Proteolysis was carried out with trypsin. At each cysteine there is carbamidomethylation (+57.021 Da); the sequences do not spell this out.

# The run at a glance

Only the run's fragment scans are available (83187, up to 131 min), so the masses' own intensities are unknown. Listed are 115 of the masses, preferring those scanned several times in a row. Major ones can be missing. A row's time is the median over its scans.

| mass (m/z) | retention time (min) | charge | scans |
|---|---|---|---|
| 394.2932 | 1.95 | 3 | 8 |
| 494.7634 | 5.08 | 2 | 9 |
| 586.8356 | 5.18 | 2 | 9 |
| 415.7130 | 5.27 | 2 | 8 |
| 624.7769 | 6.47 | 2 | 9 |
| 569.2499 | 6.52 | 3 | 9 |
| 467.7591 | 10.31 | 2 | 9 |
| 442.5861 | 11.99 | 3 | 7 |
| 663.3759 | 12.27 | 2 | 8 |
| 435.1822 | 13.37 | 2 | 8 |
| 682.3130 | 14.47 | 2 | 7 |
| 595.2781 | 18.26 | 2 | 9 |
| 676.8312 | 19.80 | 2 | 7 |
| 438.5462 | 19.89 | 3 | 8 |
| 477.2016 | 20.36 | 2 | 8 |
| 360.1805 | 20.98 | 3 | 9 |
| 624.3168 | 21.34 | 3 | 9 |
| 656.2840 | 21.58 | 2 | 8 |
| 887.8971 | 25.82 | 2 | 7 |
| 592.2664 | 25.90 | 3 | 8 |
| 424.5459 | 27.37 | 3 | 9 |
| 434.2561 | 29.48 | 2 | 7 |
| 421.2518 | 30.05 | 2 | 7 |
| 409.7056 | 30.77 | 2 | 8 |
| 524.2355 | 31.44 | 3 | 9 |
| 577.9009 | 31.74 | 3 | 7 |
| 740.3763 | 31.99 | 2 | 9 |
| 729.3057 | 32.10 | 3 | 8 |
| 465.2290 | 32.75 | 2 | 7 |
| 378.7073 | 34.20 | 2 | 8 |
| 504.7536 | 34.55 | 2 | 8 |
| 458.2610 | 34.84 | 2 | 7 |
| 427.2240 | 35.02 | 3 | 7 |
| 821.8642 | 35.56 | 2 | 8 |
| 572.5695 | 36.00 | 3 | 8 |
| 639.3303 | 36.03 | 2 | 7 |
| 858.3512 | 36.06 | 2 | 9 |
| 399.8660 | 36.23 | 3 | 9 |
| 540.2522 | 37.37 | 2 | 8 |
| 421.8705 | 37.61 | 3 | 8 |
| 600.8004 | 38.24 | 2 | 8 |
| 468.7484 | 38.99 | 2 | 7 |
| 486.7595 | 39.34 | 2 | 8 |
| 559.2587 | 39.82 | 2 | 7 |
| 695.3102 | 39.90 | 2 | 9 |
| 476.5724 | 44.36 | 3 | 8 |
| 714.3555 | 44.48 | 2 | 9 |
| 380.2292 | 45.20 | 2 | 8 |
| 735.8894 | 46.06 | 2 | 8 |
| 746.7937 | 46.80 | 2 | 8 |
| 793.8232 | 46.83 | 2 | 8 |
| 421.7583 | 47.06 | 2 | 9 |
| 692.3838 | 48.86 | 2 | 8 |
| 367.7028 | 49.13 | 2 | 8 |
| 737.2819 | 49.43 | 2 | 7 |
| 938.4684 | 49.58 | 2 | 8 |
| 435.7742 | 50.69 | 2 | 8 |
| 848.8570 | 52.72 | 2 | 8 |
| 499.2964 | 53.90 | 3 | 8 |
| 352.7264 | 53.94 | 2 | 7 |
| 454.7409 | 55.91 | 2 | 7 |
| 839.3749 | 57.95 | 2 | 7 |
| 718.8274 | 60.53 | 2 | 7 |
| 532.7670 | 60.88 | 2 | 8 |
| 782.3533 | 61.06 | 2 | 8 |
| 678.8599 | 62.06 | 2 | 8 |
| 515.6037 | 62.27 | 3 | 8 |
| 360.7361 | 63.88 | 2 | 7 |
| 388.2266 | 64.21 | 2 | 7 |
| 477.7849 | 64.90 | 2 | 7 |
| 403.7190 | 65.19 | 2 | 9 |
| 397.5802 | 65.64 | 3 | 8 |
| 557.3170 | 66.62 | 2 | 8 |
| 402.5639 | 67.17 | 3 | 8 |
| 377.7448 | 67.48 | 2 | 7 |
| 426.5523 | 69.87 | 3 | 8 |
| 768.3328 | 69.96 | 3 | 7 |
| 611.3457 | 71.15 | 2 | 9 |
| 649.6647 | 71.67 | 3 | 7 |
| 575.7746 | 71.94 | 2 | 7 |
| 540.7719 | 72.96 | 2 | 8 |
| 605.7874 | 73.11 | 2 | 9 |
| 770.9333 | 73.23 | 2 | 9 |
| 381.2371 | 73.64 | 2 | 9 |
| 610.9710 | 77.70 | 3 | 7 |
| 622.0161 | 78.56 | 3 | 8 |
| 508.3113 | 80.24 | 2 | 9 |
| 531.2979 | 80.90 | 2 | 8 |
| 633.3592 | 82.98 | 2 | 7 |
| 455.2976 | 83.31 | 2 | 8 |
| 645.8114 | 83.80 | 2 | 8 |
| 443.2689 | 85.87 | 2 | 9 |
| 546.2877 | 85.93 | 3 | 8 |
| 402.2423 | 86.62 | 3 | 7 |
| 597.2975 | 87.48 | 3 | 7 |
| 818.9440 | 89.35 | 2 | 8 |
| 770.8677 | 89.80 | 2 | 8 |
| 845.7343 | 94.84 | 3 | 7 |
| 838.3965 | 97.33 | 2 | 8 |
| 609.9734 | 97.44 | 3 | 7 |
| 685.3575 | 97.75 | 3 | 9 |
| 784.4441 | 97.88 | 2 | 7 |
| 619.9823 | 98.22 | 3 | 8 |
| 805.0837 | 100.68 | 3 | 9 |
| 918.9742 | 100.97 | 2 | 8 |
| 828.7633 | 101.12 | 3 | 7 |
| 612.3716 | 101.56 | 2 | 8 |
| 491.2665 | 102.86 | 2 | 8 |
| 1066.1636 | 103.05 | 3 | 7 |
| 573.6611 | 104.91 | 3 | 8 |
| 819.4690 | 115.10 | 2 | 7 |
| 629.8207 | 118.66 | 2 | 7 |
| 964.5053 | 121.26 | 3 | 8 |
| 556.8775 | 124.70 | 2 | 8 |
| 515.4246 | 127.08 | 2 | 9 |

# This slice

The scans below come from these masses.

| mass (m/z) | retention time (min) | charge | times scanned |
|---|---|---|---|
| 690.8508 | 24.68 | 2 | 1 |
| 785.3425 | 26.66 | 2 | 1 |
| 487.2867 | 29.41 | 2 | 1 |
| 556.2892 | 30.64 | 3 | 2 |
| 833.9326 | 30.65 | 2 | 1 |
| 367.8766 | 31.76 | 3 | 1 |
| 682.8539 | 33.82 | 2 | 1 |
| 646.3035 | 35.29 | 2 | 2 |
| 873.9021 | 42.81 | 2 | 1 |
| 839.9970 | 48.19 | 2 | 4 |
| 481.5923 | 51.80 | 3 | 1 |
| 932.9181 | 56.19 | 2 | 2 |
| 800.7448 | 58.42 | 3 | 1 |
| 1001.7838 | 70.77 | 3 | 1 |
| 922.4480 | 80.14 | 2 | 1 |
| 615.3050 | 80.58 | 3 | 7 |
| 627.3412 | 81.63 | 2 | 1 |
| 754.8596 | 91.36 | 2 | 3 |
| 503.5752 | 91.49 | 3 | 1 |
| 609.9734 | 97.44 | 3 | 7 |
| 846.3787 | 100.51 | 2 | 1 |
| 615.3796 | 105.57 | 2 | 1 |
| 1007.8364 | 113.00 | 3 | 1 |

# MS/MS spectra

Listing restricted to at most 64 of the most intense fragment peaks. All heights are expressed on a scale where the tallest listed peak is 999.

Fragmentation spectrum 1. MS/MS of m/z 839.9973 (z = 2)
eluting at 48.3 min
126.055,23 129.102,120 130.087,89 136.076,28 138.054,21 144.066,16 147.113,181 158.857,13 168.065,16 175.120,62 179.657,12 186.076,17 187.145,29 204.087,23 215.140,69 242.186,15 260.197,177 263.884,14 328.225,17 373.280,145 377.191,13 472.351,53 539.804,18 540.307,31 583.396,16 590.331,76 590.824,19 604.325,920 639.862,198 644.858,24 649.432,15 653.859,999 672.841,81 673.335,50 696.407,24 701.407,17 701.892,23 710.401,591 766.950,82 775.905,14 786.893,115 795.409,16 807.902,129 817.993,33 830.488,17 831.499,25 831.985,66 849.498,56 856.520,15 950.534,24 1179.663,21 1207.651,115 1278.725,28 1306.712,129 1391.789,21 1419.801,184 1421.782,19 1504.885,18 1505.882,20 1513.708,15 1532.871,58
Identified fragments:
y1	147.11
y2	260.20
y3	373.28
y4	472.35
y7	830.49
b2	215.14
b3	328.23
b5	583.40
b7	849.50
b8	950.53
b9^2+	539.80
b10	1207.65
b10^2+	604.33
b11	1306.71
b11^2+	653.86
b12	1419.80
b12^2+	710.40
b13	1532.87
b13^2+	766.95
y1-H2O	129.10
y1-NH3	130.09
y2-H2O	242.19
b11-H2O^2+	644.86
b12-H2O^2+	701.41
b12-NH3^2+	701.89
a2	187.15
a11	1278.73
a13	1504.89
precursor-NH3^2+	831.50
a13 isotope	1505.88
First choice: TLIVRHETQEVLIK, 99%

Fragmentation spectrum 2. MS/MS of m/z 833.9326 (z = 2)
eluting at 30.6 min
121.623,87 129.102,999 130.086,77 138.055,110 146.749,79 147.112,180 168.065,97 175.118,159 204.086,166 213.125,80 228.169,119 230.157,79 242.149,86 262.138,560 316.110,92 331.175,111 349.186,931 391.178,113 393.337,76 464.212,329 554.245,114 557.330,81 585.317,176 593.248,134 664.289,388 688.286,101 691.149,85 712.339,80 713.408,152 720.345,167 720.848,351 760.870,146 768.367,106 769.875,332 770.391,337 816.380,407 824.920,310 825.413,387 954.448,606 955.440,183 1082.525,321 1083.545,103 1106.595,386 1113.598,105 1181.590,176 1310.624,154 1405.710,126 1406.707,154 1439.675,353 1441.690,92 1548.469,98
Identified fragments:
y1	147.11
y2	262.14
y3	391.18
y4	554.25
y6	768.37
y8	954.45
y9	1082.53
y10	1181.59
y11	1310.62
y12	1439.68
y12^2+	720.35
y13^2+	769.88
b2	228.17
b5	585.32
b6	713.41
b10	1113.60
b12	1405.71
b13^2+	760.87
y1-H2O	129.10
y1-NH3	130.09
precursor-H2O^2+	824.92
precursor-NH3^2+	825.41
b12 isotope	1406.71
First choice: KVEEVKGELTYEDK, 99%

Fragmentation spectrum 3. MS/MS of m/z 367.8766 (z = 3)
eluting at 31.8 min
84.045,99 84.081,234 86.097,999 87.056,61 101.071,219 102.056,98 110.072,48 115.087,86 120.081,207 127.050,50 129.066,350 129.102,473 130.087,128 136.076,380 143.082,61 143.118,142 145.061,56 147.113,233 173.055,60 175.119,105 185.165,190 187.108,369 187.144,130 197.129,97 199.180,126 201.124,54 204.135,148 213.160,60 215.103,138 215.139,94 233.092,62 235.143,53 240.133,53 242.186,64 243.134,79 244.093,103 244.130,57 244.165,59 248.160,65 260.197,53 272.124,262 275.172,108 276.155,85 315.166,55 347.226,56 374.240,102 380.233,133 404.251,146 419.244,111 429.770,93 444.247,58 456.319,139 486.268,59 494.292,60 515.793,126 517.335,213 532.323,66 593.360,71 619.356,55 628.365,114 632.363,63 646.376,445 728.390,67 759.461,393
Identified fragments:
y1	147.11
y3	404.25
y4	517.34
y6	759.46
y6^2+	380.23
y7^2+	429.77
b2	244.09
y1-H2O	129.10
y1-NH3	130.09
a1	101.07
a3	315.17
immonium E-H2O	84.05
immonium K-NH3	84.08
immonium L/I	86.10
immonium E	102.06
First choice: QDVEIIEKK, 80%; else QDVIEIEKK, 15%
Two adjacent residues could be the other way round.

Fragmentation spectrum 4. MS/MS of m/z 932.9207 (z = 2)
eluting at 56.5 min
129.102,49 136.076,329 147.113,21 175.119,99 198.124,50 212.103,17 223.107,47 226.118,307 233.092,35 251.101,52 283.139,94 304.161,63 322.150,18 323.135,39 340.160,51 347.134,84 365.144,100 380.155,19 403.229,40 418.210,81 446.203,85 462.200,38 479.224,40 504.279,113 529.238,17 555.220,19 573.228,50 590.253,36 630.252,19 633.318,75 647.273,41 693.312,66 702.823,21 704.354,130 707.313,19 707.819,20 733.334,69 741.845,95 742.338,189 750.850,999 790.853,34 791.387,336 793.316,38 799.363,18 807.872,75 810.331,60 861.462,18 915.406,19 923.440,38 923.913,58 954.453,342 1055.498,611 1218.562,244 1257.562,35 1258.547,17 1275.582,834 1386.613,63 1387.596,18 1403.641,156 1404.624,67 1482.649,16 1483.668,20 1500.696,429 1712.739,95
Identified fragments:
y1	175.12
y2	304.16
y3	403.23
y4	504.28
y5	633.32
y6	704.35
y7	791.39
y8	954.45
y9	1055.50
y10	1218.56
y11	1275.58
y12	1403.64
y13	1500.70
y13^2+	750.85
y14^2+	807.87
b2	251.10
b3	365.14
b4	462.20
b5	590.25
b6	647.27
y11-H2O	1257.56
y11-NH3	1258.55
y12-NH3	1386.61
y12-H2O^2+	693.31
y13-NH3	1483.67
y13-H2O^2+	741.85
y13-NH3^2+	742.34
y14-NH3^2+	799.36
b2-H2O	233.09
b3-H2O	347.13
b5-NH3	573.23
b6-NH3	630.25
b7-NH3	793.32
a2	223.11
precursor-H2O^2+	923.91
int. PQ-CO	198.12
int. NP	212.10
int. PQ	226.12
int. PQG	283.14
int. NPQ	340.16
int. PQGY	446.20
immonium Y	136.08
First choice: YSNPQGYTYSAETVER, 99%

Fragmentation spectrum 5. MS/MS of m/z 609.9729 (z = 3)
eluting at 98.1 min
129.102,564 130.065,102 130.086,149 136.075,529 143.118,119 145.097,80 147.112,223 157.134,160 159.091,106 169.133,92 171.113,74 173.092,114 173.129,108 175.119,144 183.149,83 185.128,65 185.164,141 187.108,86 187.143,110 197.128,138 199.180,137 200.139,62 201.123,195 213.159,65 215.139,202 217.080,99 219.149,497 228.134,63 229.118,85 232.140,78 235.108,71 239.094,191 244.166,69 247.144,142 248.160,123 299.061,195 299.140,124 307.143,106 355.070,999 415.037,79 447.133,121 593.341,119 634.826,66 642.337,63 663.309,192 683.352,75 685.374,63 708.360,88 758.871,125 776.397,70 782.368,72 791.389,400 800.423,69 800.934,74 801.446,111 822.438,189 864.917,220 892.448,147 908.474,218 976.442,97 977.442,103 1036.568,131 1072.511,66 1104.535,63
Identified fragments:
y1	147.11
y2	248.16
y6	708.36
y8	908.47
y9	1036.57
y12^2+	683.35
y14^2+	791.39
y15^2+	864.92
b2	247.14
y1-H2O	129.10
y1-NH3	130.09
b14-NH3^2+	782.37
a2	219.15
int. SEDD	447.13
First choice: VFSEDDVKSLDTMLTK, 99%

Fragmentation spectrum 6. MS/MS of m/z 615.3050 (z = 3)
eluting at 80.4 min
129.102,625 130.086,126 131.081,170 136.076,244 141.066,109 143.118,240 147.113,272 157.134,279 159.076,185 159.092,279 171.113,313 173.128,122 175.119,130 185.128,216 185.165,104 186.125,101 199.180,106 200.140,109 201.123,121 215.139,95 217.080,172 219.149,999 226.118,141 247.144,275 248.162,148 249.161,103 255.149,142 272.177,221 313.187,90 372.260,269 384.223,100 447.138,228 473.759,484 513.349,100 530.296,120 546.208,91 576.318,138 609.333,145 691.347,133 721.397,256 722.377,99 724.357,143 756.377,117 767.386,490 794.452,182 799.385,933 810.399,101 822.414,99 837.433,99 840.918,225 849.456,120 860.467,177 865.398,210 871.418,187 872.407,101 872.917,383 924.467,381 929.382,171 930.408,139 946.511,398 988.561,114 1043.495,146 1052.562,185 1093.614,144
Relative to scan 5, the neutral mass is about 16.00 Da heavier. Recurring here: scan 5's b2, y1 and y2. Shifted by that mass, divided by the ion's charge: that scan's y6 to 724.36, y8 to 924.47, y9 to 1052.56, y12^2+ to 691.35, y14^2+ to 799.39.
Identified fragments:
y1	147.11
y2	248.16
y5	609.33
y6	724.36
y7	837.43
y8	924.47
y9	1052.56
y10^2+	576.32
y12^2+	691.35
y14^2+	799.39
y15^2+	872.92
b2	247.14
y1-H2O	129.10
y1-NH3	130.09
y8-CH4SO	860.47
y9-CH4SO	988.56
y14-CH4SO^2+	767.39
y15-CH4SO^2+	840.92
a2	219.15
int. SEDD	447.14
First choice: VFSEDDVKSLDTM[+15.9949]LTK, 99%

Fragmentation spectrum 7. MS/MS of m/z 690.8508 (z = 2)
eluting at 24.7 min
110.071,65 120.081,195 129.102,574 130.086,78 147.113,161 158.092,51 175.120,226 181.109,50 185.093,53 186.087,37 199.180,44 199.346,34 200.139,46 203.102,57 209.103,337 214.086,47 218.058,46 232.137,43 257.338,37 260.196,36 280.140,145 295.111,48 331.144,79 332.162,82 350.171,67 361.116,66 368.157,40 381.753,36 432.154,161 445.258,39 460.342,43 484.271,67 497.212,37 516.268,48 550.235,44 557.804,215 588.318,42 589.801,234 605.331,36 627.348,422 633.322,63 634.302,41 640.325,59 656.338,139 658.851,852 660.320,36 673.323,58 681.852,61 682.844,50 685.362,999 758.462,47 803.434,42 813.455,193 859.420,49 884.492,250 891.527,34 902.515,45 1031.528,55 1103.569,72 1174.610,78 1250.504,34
Identified fragments:
y1	175.12
y6	685.36
y7	813.46
y8	884.49
y9	1031.53
y9^2+	516.27
y10^2+	589.80
y11^2+	640.33
b2	203.10
b3	350.17
b4	497.21
y1-NH3	158.09
y9-CH4SO^2+	484.27
y10-CH4SO^2+	557.80
b2-H2O	185.09
b3-H2O	332.16
b5-H2O	550.24
precursor-CH4SO^2+	658.85
precursor-H2O^2+	681.85
immonium F	120.08
First choice: TTFM[+15.9949]AKPGQVER, 99%

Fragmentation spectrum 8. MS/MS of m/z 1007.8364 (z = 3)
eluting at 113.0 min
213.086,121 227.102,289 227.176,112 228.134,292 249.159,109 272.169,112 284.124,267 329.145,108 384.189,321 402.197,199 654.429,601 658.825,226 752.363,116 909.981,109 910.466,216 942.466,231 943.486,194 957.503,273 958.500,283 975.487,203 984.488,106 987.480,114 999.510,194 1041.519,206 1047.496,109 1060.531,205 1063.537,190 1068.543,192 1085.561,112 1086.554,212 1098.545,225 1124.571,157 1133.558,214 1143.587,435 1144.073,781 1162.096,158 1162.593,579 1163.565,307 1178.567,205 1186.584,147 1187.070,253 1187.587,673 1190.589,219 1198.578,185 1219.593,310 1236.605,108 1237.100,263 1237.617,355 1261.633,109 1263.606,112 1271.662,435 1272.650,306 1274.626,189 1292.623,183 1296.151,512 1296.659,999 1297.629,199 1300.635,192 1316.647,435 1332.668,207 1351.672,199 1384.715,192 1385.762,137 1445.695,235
Identified fragments:
y16^2+	752.36
y30^2+	1445.70
y11-H2O	984.49
y28-H2O^2+	1351.67
First choice: QIGGGLCTAMVRGDVAACKAATDAGAAAAQR with an M+3 precursor, 55%; else LIGHSSAECILSGNTAHWSTKPPICQR with an M+1 precursor, 10%; else another sequence or form, 35%
The evidence is split between these peptides.

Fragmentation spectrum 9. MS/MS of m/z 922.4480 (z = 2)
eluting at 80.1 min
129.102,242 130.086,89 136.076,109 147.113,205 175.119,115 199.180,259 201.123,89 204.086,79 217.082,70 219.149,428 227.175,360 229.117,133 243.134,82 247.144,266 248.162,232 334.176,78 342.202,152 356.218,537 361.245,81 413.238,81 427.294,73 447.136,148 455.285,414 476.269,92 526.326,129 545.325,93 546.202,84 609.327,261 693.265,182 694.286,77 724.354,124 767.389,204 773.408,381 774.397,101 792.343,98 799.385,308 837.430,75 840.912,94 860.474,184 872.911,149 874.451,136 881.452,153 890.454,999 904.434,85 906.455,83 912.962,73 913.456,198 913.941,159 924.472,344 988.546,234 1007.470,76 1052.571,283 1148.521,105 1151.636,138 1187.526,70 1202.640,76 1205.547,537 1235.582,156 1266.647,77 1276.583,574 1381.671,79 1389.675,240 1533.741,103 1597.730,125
The same neutral mass as scan 6, in a different charge state and at about the same time. Shared peaks include that scan's y2, y5, y6, y7, y8, y9, y14^2+ and y15^2+.
Identified fragments:
y1	147.11
y2	248.16
y3	361.25
y5	609.33
y6	724.35
y7	837.43
y8	924.47
y9	1052.57
y10	1151.64
y11	1266.65
y12	1381.67
y14^2+	799.39
y15^2+	872.91
b2	247.14
b3	334.18
b6	693.27
b7	792.34
b9	1007.47
b11	1235.58
y1-H2O	129.10
y1-NH3	130.09
y8-CH4SO	860.47
y8-H2O	906.46
y14-CH4SO^2+	767.39
a2	219.15
precursor-CH4SO^2+	890.45
precursor-H2O^2+	913.46
precursor-NH3^2+	913.94
int. SEDD	447.14
First choice: VFSEDDVKSLDTM[+15.9949]LTK, 90%

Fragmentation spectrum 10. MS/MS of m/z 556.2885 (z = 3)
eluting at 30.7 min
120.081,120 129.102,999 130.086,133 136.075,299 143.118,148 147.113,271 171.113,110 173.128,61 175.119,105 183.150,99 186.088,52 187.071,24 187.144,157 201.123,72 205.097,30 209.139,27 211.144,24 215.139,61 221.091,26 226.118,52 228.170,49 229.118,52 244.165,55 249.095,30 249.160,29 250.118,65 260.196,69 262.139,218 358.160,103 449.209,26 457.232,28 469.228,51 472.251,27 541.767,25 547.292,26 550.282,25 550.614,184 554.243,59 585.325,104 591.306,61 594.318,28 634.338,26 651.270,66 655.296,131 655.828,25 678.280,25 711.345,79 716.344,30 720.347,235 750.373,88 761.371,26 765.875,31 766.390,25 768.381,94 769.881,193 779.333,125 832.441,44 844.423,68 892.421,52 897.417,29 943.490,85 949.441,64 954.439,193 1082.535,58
The same neutral mass as scan 2, in a different charge state and at about the same time. The peaks in common include that scan's y1, y2, y4, y6, y8, y9, y12^2+ and y13^2+.
Identified fragments:
y1	147.11
y2	262.14
y4	554.24
y5	655.30
y6	768.38
y7	897.42
y7^2+	449.21
y8	954.44
y9	1082.54
y9^2+	541.77
y10^2+	591.31
y11^2+	655.83
y12^2+	720.35
y13^2+	769.88
b2	228.17
b5	585.33
y1-H2O	129.10
y1-NH3	130.09
y6-H2O	750.37
y12-H2O^2+	711.35
y13-NH3^2+	761.37
b2-NH3	211.14
b4-NH3	469.23
precursor-H2O^3+	550.28
precursor-NH3^3+	550.61
int. GE	187.07
int. LT-CO	187.14
int. VE-CO	201.12
int. LT	215.14
int. VE	229.12
int. VEE	358.16
int. VEEV	457.23
immonium Y	136.08
First choice: KVEEVKGELTYEDK, 99%

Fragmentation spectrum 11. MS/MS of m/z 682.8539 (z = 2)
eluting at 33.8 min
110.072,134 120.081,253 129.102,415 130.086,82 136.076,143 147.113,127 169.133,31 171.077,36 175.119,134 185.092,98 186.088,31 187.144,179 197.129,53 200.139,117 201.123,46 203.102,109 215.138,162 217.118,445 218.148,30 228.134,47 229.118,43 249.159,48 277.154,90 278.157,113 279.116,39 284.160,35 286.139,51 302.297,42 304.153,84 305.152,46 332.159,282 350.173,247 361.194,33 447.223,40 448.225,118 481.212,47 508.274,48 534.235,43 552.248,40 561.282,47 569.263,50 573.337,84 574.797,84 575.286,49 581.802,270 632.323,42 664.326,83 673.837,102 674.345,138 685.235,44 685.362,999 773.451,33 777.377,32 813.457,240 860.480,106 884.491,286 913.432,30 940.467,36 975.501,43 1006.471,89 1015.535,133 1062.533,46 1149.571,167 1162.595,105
Against scan 7, this peptide measures about 15.99 Da lighter. Recurring here: scan 7's b2, b3, y1, y6, y7 and y8. Shifted by that mass, divided by the ion's charge: scan 7's b4 to 481.21, y9 to 1015.54, y9^2+ to 508.27, y10^2+ to 581.80, y11^2+ to 632.32.
Identified fragments:
y1	175.12
y6	685.36
y7	813.46
y8	884.49
y9	1015.54
y9^2+	508.27
y10	1162.60
y10^2+	581.80
y11^2+	632.32
b2	203.10
b3	350.17
b4	481.21
b5	552.25
b2-H2O	185.09
b3-H2O	332.16
b5-H2O	534.24
precursor-H2O^2+	673.84
precursor-NH3^2+	674.35
int. GQ	186.09
int. AK	200.14
int. VE-CO	201.12
int. QV	228.13
int. VE	229.12
int. FM	279.12
immonium F	120.08
First choice: TTFMAKPGQVER, 99%

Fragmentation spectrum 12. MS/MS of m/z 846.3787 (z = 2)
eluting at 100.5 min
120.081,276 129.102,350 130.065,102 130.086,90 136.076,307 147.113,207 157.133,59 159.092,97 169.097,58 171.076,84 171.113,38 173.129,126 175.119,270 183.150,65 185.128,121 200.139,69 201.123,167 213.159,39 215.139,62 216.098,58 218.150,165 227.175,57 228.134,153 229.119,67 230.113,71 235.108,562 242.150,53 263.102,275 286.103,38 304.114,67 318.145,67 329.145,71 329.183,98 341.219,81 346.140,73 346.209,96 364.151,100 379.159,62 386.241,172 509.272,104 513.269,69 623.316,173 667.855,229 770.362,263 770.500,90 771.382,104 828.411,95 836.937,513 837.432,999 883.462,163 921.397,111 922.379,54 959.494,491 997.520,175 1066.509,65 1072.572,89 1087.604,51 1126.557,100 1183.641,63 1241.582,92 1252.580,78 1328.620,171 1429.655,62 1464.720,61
Identified fragments:
y1	147.11
y2	218.15
y3	346.21
y4	509.27
y5	623.32
y7	883.46
y8	997.52
y9	1126.56
y10	1241.58
y11	1328.62
y12	1429.66
b2	263.10
b3	364.15
b8	922.38
y1-H2O	129.10
y1-NH3	130.09
y2-H2O	200.14
y2-NH3	201.12
y3-NH3	329.18
b3-H2O	346.14
a2	235.11
int. TSD-H2O	286.10
int. TSD	304.11
immonium F	120.08
immonium Y	136.08
First choice: DFTSDENLFNYQAK, 99%

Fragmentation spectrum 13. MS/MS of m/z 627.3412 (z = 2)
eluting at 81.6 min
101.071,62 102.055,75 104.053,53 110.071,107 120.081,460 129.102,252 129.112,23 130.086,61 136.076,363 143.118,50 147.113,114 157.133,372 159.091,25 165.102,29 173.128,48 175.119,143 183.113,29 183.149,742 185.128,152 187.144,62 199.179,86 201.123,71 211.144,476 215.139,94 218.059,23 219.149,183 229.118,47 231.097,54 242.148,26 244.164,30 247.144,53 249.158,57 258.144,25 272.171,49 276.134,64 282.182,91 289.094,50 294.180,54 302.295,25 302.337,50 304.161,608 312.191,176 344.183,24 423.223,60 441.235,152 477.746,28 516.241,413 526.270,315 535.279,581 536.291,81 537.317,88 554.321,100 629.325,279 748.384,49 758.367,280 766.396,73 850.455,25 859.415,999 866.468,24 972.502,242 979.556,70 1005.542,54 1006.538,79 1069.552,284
Identified fragments:
y1	175.12
y2	304.16
y4	516.24
y5	629.33
y6	758.37
y7	859.42
y8	972.50
y9	1069.55
y9^2+	535.28
b2	185.13
b3	282.18
y8-H2O^2+	477.75
y9-H2O^2+	526.27
a2	157.13
int. LP-CO	183.15
int. LT-CO	187.14
int. LP	211.14
int. LT	215.14
int. TE	231.10
int. PLT-H2O	294.18
int. PLT	312.19
int. LTE	344.18
int. PLTE	441.24
int. PLTEL	554.32
immonium E	102.06
immonium R	129.11
First choice: ALPLTELPDER, 99%

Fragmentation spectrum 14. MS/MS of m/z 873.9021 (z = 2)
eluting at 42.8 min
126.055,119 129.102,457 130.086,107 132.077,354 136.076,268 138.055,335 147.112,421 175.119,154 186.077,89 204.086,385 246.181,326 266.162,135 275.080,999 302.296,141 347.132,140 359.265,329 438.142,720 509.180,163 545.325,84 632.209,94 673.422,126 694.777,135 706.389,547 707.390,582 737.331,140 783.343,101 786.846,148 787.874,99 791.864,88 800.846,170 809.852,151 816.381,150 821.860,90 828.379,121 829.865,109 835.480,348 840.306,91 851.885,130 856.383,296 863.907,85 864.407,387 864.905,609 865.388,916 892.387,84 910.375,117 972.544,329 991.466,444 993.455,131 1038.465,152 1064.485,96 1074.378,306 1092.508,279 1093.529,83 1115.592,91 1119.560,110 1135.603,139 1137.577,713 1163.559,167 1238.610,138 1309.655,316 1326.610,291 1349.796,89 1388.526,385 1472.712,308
Identified fragments:
y1	147.11
y2	246.18
y3	359.27
y5	545.33
y6	673.42
y10	1137.58
y11	1238.61
y12	1309.66
y13	1472.71
b2	275.08
b3	438.14
b4	509.18
b9	1074.38
b12	1388.53
b12^2+	694.78
b14^2+	800.85
y1-H2O	129.10
y1-NH3	130.09
y10-H2O	1119.56
precursor-H2O^2+	864.91
precursor-NH3^2+	865.39
immonium Y	136.08
First choice: NCYATPTEDKADLVK and a sodium ion in place of a proton (+21.982 Da), position not fixed by the fragments, 90%

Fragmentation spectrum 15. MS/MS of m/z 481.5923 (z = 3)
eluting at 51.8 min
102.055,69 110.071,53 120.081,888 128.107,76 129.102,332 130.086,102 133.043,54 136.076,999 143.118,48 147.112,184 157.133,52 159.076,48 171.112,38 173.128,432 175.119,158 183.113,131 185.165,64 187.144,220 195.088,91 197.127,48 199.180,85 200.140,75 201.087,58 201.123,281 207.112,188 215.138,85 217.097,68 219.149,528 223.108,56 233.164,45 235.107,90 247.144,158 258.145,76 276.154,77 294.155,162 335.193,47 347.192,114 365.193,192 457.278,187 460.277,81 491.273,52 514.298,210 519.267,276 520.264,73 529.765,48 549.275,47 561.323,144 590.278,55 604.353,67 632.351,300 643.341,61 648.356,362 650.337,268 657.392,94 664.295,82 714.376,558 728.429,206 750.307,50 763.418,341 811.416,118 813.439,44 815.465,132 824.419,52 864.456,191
Identified fragments:
y1	147.11
y2	276.15
y3	347.19
y4	460.28
y5	561.32
y6	648.36
y7	811.42
b2	195.09
b3	294.16
b4	365.19
b6	519.27
b7	632.35
y1-H2O	129.10
y1-NH3	130.09
y2-H2O	258.15
a6	491.27
a7	604.35
immonium E	102.06
immonium H	110.07
immonium Y	136.08
First choice: GHVAPGLYSTLAEK, 99%

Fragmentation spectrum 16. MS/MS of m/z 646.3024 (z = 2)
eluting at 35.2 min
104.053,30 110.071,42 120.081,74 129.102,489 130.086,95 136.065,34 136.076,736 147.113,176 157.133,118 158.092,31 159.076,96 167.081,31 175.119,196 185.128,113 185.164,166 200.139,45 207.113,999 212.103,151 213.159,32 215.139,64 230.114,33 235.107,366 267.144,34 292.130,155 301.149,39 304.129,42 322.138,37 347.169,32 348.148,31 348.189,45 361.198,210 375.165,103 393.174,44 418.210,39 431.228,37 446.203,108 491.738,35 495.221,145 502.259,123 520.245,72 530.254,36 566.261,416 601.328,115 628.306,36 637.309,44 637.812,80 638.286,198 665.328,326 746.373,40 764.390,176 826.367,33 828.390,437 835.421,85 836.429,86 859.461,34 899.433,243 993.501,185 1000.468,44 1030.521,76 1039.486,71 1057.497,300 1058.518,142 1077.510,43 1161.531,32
Identified fragments:
y1	147.11
y3	348.19
y4	495.22
y5	566.26
y6	665.33
y7	828.39
y8	899.43
y9	1000.47
y10	1057.50
b2	235.11
b3	292.13
b4	393.17
y1-H2O	129.10
y1-NH3	130.09
y4-CH4SO	431.23
y5-CH4SO	502.26
y6-CH4SO	601.33
y7-CH4SO	764.39
y9-H2O^2+	491.74
y10-CH4SO	993.50
y10-H2O	1039.49
y10-H2O^2+	520.25
b4-H2O	375.17
b5-H2O	446.20
a2	207.11
int. GT	159.08
int. GTA-H2O	212.10
int. GTA	230.11
int. YGT-H2O	304.13
int. YGT	322.14
immonium M	104.05
immonium Y	136.08
First choice: AYGTAYVAM[+15.9949]NSK, 99%

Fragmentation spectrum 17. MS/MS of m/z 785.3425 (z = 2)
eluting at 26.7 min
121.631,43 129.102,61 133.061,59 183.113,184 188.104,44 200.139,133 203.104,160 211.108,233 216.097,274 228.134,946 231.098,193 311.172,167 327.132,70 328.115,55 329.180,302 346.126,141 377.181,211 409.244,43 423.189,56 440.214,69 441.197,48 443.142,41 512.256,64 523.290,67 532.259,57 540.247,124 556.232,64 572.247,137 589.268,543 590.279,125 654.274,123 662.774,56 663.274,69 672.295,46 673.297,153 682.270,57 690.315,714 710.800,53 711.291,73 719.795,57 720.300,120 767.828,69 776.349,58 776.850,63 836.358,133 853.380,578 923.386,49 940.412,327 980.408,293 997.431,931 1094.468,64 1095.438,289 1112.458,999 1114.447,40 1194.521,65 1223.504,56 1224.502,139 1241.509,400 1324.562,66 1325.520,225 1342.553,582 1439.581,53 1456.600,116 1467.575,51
Identified fragments:
y1	133.06
y5	589.27
y6	690.32
y7	853.38
y8	940.41
y9	997.43
y10	1112.46
y11	1241.51
y12	1342.55
y13	1456.60
b2	228.13
b3	329.18
y5-NH3	572.25
y6-NH3	673.30
y7-NH3	836.36
y8-NH3	923.39
y9-NH3	980.41
y10-NH3	1095.44
y11-H2O	1223.50
y12-NH3	1325.52
y12-H2O^2+	662.77
y12-NH3^2+	663.27
y13-NH3	1439.58
y13-H2O^2+	719.80
b2-NH3	211.11
b3-H2O	311.17
b4-H2O	440.21
b4-NH3	441.20
b5-NH3	556.23
b13-NH3^2+	710.80
a2	200.14
int. NT-CO	188.10
int. TE-CO	203.10
int. NT	216.10
int. TE	231.10
int. TED-H2O	328.12
int. TED	346.13
First choice: INTEDGSYTGRENN, 99%

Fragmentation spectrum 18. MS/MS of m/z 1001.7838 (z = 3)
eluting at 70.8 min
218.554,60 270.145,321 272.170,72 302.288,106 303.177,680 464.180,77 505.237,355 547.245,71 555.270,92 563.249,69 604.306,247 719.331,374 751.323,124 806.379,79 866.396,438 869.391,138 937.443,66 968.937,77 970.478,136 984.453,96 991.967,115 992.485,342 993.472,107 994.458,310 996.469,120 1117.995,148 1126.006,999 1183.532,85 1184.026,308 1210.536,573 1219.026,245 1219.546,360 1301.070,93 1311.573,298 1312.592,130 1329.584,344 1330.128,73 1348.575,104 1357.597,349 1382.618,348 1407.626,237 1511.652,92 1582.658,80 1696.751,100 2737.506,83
Identified fragments:
y2	303.18
y4	505.24
y5	604.31
y6	719.33
y7	866.40
y8	994.46
y10	1210.54
y11	1311.57
y12	1382.62
y13	1511.65
y15	1696.75
y20^2+	1126.01
y21^2+	1183.53
y22^2+	1219.03
y25^2+	1357.60
b8	751.32
y17-NH3^2+	968.94
y25-H2O^2+	1348.58
b3-H2O	270.15
b6-H2O	547.25
y21^2+ isotope	1184.03
First choice: TSVGGYADPEAEKNAEATSEQFDVSDQR with an M+2 precursor, 99%

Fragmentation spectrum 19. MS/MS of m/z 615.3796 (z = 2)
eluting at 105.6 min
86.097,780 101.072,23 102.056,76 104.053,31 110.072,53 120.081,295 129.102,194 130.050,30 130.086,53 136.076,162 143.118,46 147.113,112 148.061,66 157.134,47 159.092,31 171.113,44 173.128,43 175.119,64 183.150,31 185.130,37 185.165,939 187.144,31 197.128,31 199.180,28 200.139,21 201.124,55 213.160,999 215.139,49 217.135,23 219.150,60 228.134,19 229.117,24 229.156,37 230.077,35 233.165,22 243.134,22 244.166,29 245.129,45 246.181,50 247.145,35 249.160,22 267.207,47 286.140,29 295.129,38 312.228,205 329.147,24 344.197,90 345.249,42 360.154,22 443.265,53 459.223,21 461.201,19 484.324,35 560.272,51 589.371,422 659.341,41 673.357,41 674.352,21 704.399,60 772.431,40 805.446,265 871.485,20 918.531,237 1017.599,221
Identified fragments:
y1	147.11
y2	246.18
y3	345.25
y5	589.37
y6	704.40
y7	805.45
y8	918.53
y9	1017.60
b2	213.16
b3	312.23
y1-H2O	129.10
y1-NH3	130.09
y2-NH3	229.16
a2	185.17
int. IT-CO	187.14
int. IT-H2O	197.13
int. IT	215.14
int. PF-CO	217.14
int. FV-CO	219.15
int. PF	245.13
int. FV	247.15
int. PFV	344.20
int. DPF	360.15
int. PFVV	443.27
int. DPFV	459.22
int. TDPF	461.20
immonium L/I	86.10
immonium F	120.08
First choice: VLVITDPFVVK, 99%

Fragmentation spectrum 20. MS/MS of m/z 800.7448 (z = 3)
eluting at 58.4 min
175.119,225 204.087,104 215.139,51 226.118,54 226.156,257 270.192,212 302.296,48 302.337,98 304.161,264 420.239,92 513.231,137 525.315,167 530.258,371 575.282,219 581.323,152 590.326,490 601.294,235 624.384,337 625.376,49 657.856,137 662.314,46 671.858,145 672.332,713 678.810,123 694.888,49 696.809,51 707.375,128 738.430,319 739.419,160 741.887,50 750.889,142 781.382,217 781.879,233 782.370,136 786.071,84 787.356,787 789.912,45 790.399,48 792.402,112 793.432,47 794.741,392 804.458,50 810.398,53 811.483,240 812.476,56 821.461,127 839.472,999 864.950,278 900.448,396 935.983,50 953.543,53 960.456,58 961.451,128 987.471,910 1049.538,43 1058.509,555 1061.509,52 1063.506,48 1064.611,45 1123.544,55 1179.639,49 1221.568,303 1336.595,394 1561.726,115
Identified fragments:
y1	175.12
y2	304.16
y4	530.26
y5	601.29
y6	672.33
y7	787.36
y8	900.45
y9	987.47
y10	1058.51
y11	1221.57
y12	1336.60
y14	1561.73
y14^2+	781.38
b2	270.19
b5	525.32
b6	624.38
b7	738.43
b8	839.47
b8^2+	420.24
b10	1064.61
b11	1179.64
b11^2+	590.33
b12^2+	671.86
b13^2+	707.38
b14^2+	750.89
b16^2+	864.95
b18^2+	935.98
y4-NH3	513.23
b8-H2O	821.46
b11-H2O^2+	581.32
b14-H2O^2+	741.89
precursor-H2O^3+	794.74
int. PK	226.16
int. PKDYA	575.28
int. PKDYAS	662.31
y14^2+ isotope	781.88
First choice: RLPSAVNTPKDYASIDAAPEER, 99%

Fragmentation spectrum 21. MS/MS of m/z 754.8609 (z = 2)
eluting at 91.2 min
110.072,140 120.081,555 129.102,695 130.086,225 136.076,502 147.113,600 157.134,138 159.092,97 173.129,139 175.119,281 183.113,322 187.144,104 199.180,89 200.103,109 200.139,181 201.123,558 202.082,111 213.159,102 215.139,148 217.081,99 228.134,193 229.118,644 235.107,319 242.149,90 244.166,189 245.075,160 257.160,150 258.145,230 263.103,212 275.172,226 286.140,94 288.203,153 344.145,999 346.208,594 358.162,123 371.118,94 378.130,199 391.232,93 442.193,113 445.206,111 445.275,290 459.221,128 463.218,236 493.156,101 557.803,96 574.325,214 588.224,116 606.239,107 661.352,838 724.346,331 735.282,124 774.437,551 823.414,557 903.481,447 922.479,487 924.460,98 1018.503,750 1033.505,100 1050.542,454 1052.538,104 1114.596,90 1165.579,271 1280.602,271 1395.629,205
Identified fragments:
y1	147.11
y2	275.17
y3	346.21
y4	445.28
y5	574.33
y6	661.35
y7	774.44
y8	903.48
y9	1018.50
y10	1165.58
y11	1280.60
y12	1395.63
b2	229.12
b3	344.15
b5	606.24
b6	735.28
y1-H2O	129.10
y1-NH3	130.09
y2-H2O	257.16
y2-NH3	258.15
b5-H2O	588.22
a2	201.12
int. AQ	200.10
int. SE	217.08
int. DF-CO	235.11
int. DE	245.08
int. DF	263.10
int. DEL	358.16
int. DDF	378.13
int. DDFD	493.16
immonium F	120.08
First choice: LDDFDELSEVAQK, 99%

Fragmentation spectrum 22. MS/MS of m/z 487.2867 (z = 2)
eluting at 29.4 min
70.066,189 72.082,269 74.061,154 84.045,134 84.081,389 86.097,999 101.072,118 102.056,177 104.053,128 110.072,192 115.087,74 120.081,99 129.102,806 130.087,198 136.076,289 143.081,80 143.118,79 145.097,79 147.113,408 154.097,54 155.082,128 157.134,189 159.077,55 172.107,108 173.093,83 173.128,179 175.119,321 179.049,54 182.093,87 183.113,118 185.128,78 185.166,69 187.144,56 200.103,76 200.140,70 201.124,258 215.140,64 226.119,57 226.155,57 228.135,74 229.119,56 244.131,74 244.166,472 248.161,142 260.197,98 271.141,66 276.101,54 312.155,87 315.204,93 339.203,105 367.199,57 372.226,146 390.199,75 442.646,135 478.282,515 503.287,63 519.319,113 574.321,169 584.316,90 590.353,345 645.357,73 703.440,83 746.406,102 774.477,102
Identified fragments:
y1	147.11
y2	248.16
y5	519.32
y6	590.35
y7	703.44
y8	774.48
b2	200.10
b3	271.14
y1-H2O	129.10
y1-NH3	130.09
b2-H2O	182.09
b4-NH3	367.20
a1	101.07
a2	172.11
precursor-H2O^2+	478.28
int. AAT-H2O	226.12
int. AAT	244.13
immonium V	72.08
immonium T	74.06
immonium Q-NH3	84.05
immonium K-NH3	84.08
immonium L/I	86.10
First choice: QAAIAATVTK, 99%

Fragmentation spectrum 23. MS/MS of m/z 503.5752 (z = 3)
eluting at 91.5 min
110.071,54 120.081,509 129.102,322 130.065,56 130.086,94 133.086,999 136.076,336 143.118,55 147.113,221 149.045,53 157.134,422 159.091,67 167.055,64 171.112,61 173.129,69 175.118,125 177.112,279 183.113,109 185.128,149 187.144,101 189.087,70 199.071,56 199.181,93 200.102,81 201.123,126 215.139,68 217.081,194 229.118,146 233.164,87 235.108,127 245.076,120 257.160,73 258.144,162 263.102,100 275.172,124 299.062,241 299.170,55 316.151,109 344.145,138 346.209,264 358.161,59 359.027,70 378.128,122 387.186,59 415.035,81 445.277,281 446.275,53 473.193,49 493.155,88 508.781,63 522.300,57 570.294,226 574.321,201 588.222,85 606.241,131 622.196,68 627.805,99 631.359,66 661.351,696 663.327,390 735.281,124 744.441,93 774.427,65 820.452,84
The same neutral mass as scan 21, at another charge and at about the same time. The peaks in common include that scan's b5, b6, y1, y2, y3, y4, y5 and y6.
Identified fragments:
y1	147.11
y2	275.17
y3	346.21
y4	445.28
y5	574.32
y6	661.35
b2	229.12
b3	344.15
b5	606.24
b6	735.28
y1-H2O	129.10
y1-NH3	130.09
y2-H2O	257.16
y2-NH3	258.14
a2	201.12
a3	316.15
int. VAQ	299.17
int. DEL	358.16
int. DDF	378.13
int. SEVA	387.19
int. DDFD	493.16
immonium F	120.08
First choice: LDDFDELSEVAQK, 99%

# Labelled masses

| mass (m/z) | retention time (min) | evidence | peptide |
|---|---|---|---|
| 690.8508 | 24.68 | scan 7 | TTFM[+15.9949]AKPGQVER |
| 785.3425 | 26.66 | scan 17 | INTEDGSYTGRENN |
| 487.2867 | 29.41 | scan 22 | QAAIAATVTK |
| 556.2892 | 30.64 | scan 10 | KVEEVKGELTYEDK |
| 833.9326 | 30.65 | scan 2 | KVEEVKGELTYEDK |
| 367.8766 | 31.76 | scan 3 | QDVEIIEKK (uncertain) |
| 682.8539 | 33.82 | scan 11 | TTFMAKPGQVER |
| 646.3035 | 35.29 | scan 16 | AYGTAYVAM[+15.9949]NSK |
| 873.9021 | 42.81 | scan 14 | NCYATPTEDKADLVK with a sodium ion in place of a proton (+21.982 Da) (unlocalised) |
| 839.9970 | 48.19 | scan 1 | TLIVRHETQEVLIK |
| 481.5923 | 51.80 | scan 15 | GHVAPGLYSTLAEK |
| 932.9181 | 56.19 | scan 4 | YSNPQGYTYSAETVER |
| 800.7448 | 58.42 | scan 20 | RLPSAVNTPKDYASIDAAPEER |
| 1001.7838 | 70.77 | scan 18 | TSVGGYADPEAEKNAEATSEQFDVSDQR with an M+2 precursor |
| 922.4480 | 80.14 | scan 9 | VFSEDDVKSLDTM[+15.9949]LTK |
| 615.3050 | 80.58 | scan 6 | VFSEDDVKSLDTM[+15.9949]LTK |
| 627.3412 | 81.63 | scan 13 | ALPLTELPDER |
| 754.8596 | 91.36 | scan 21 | LDDFDELSEVAQK |
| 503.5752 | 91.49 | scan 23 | LDDFDELSEVAQK |
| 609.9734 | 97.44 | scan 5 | VFSEDDVKSLDTMLTK |
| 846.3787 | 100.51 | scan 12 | DFTSDENLFNYQAK |
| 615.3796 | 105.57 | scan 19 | VLVITDPFVVK |
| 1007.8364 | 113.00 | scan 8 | QIGGGLCTAMVRGDVAACKAATDAGAAAAQR with an M+3 precursor (uncertain) |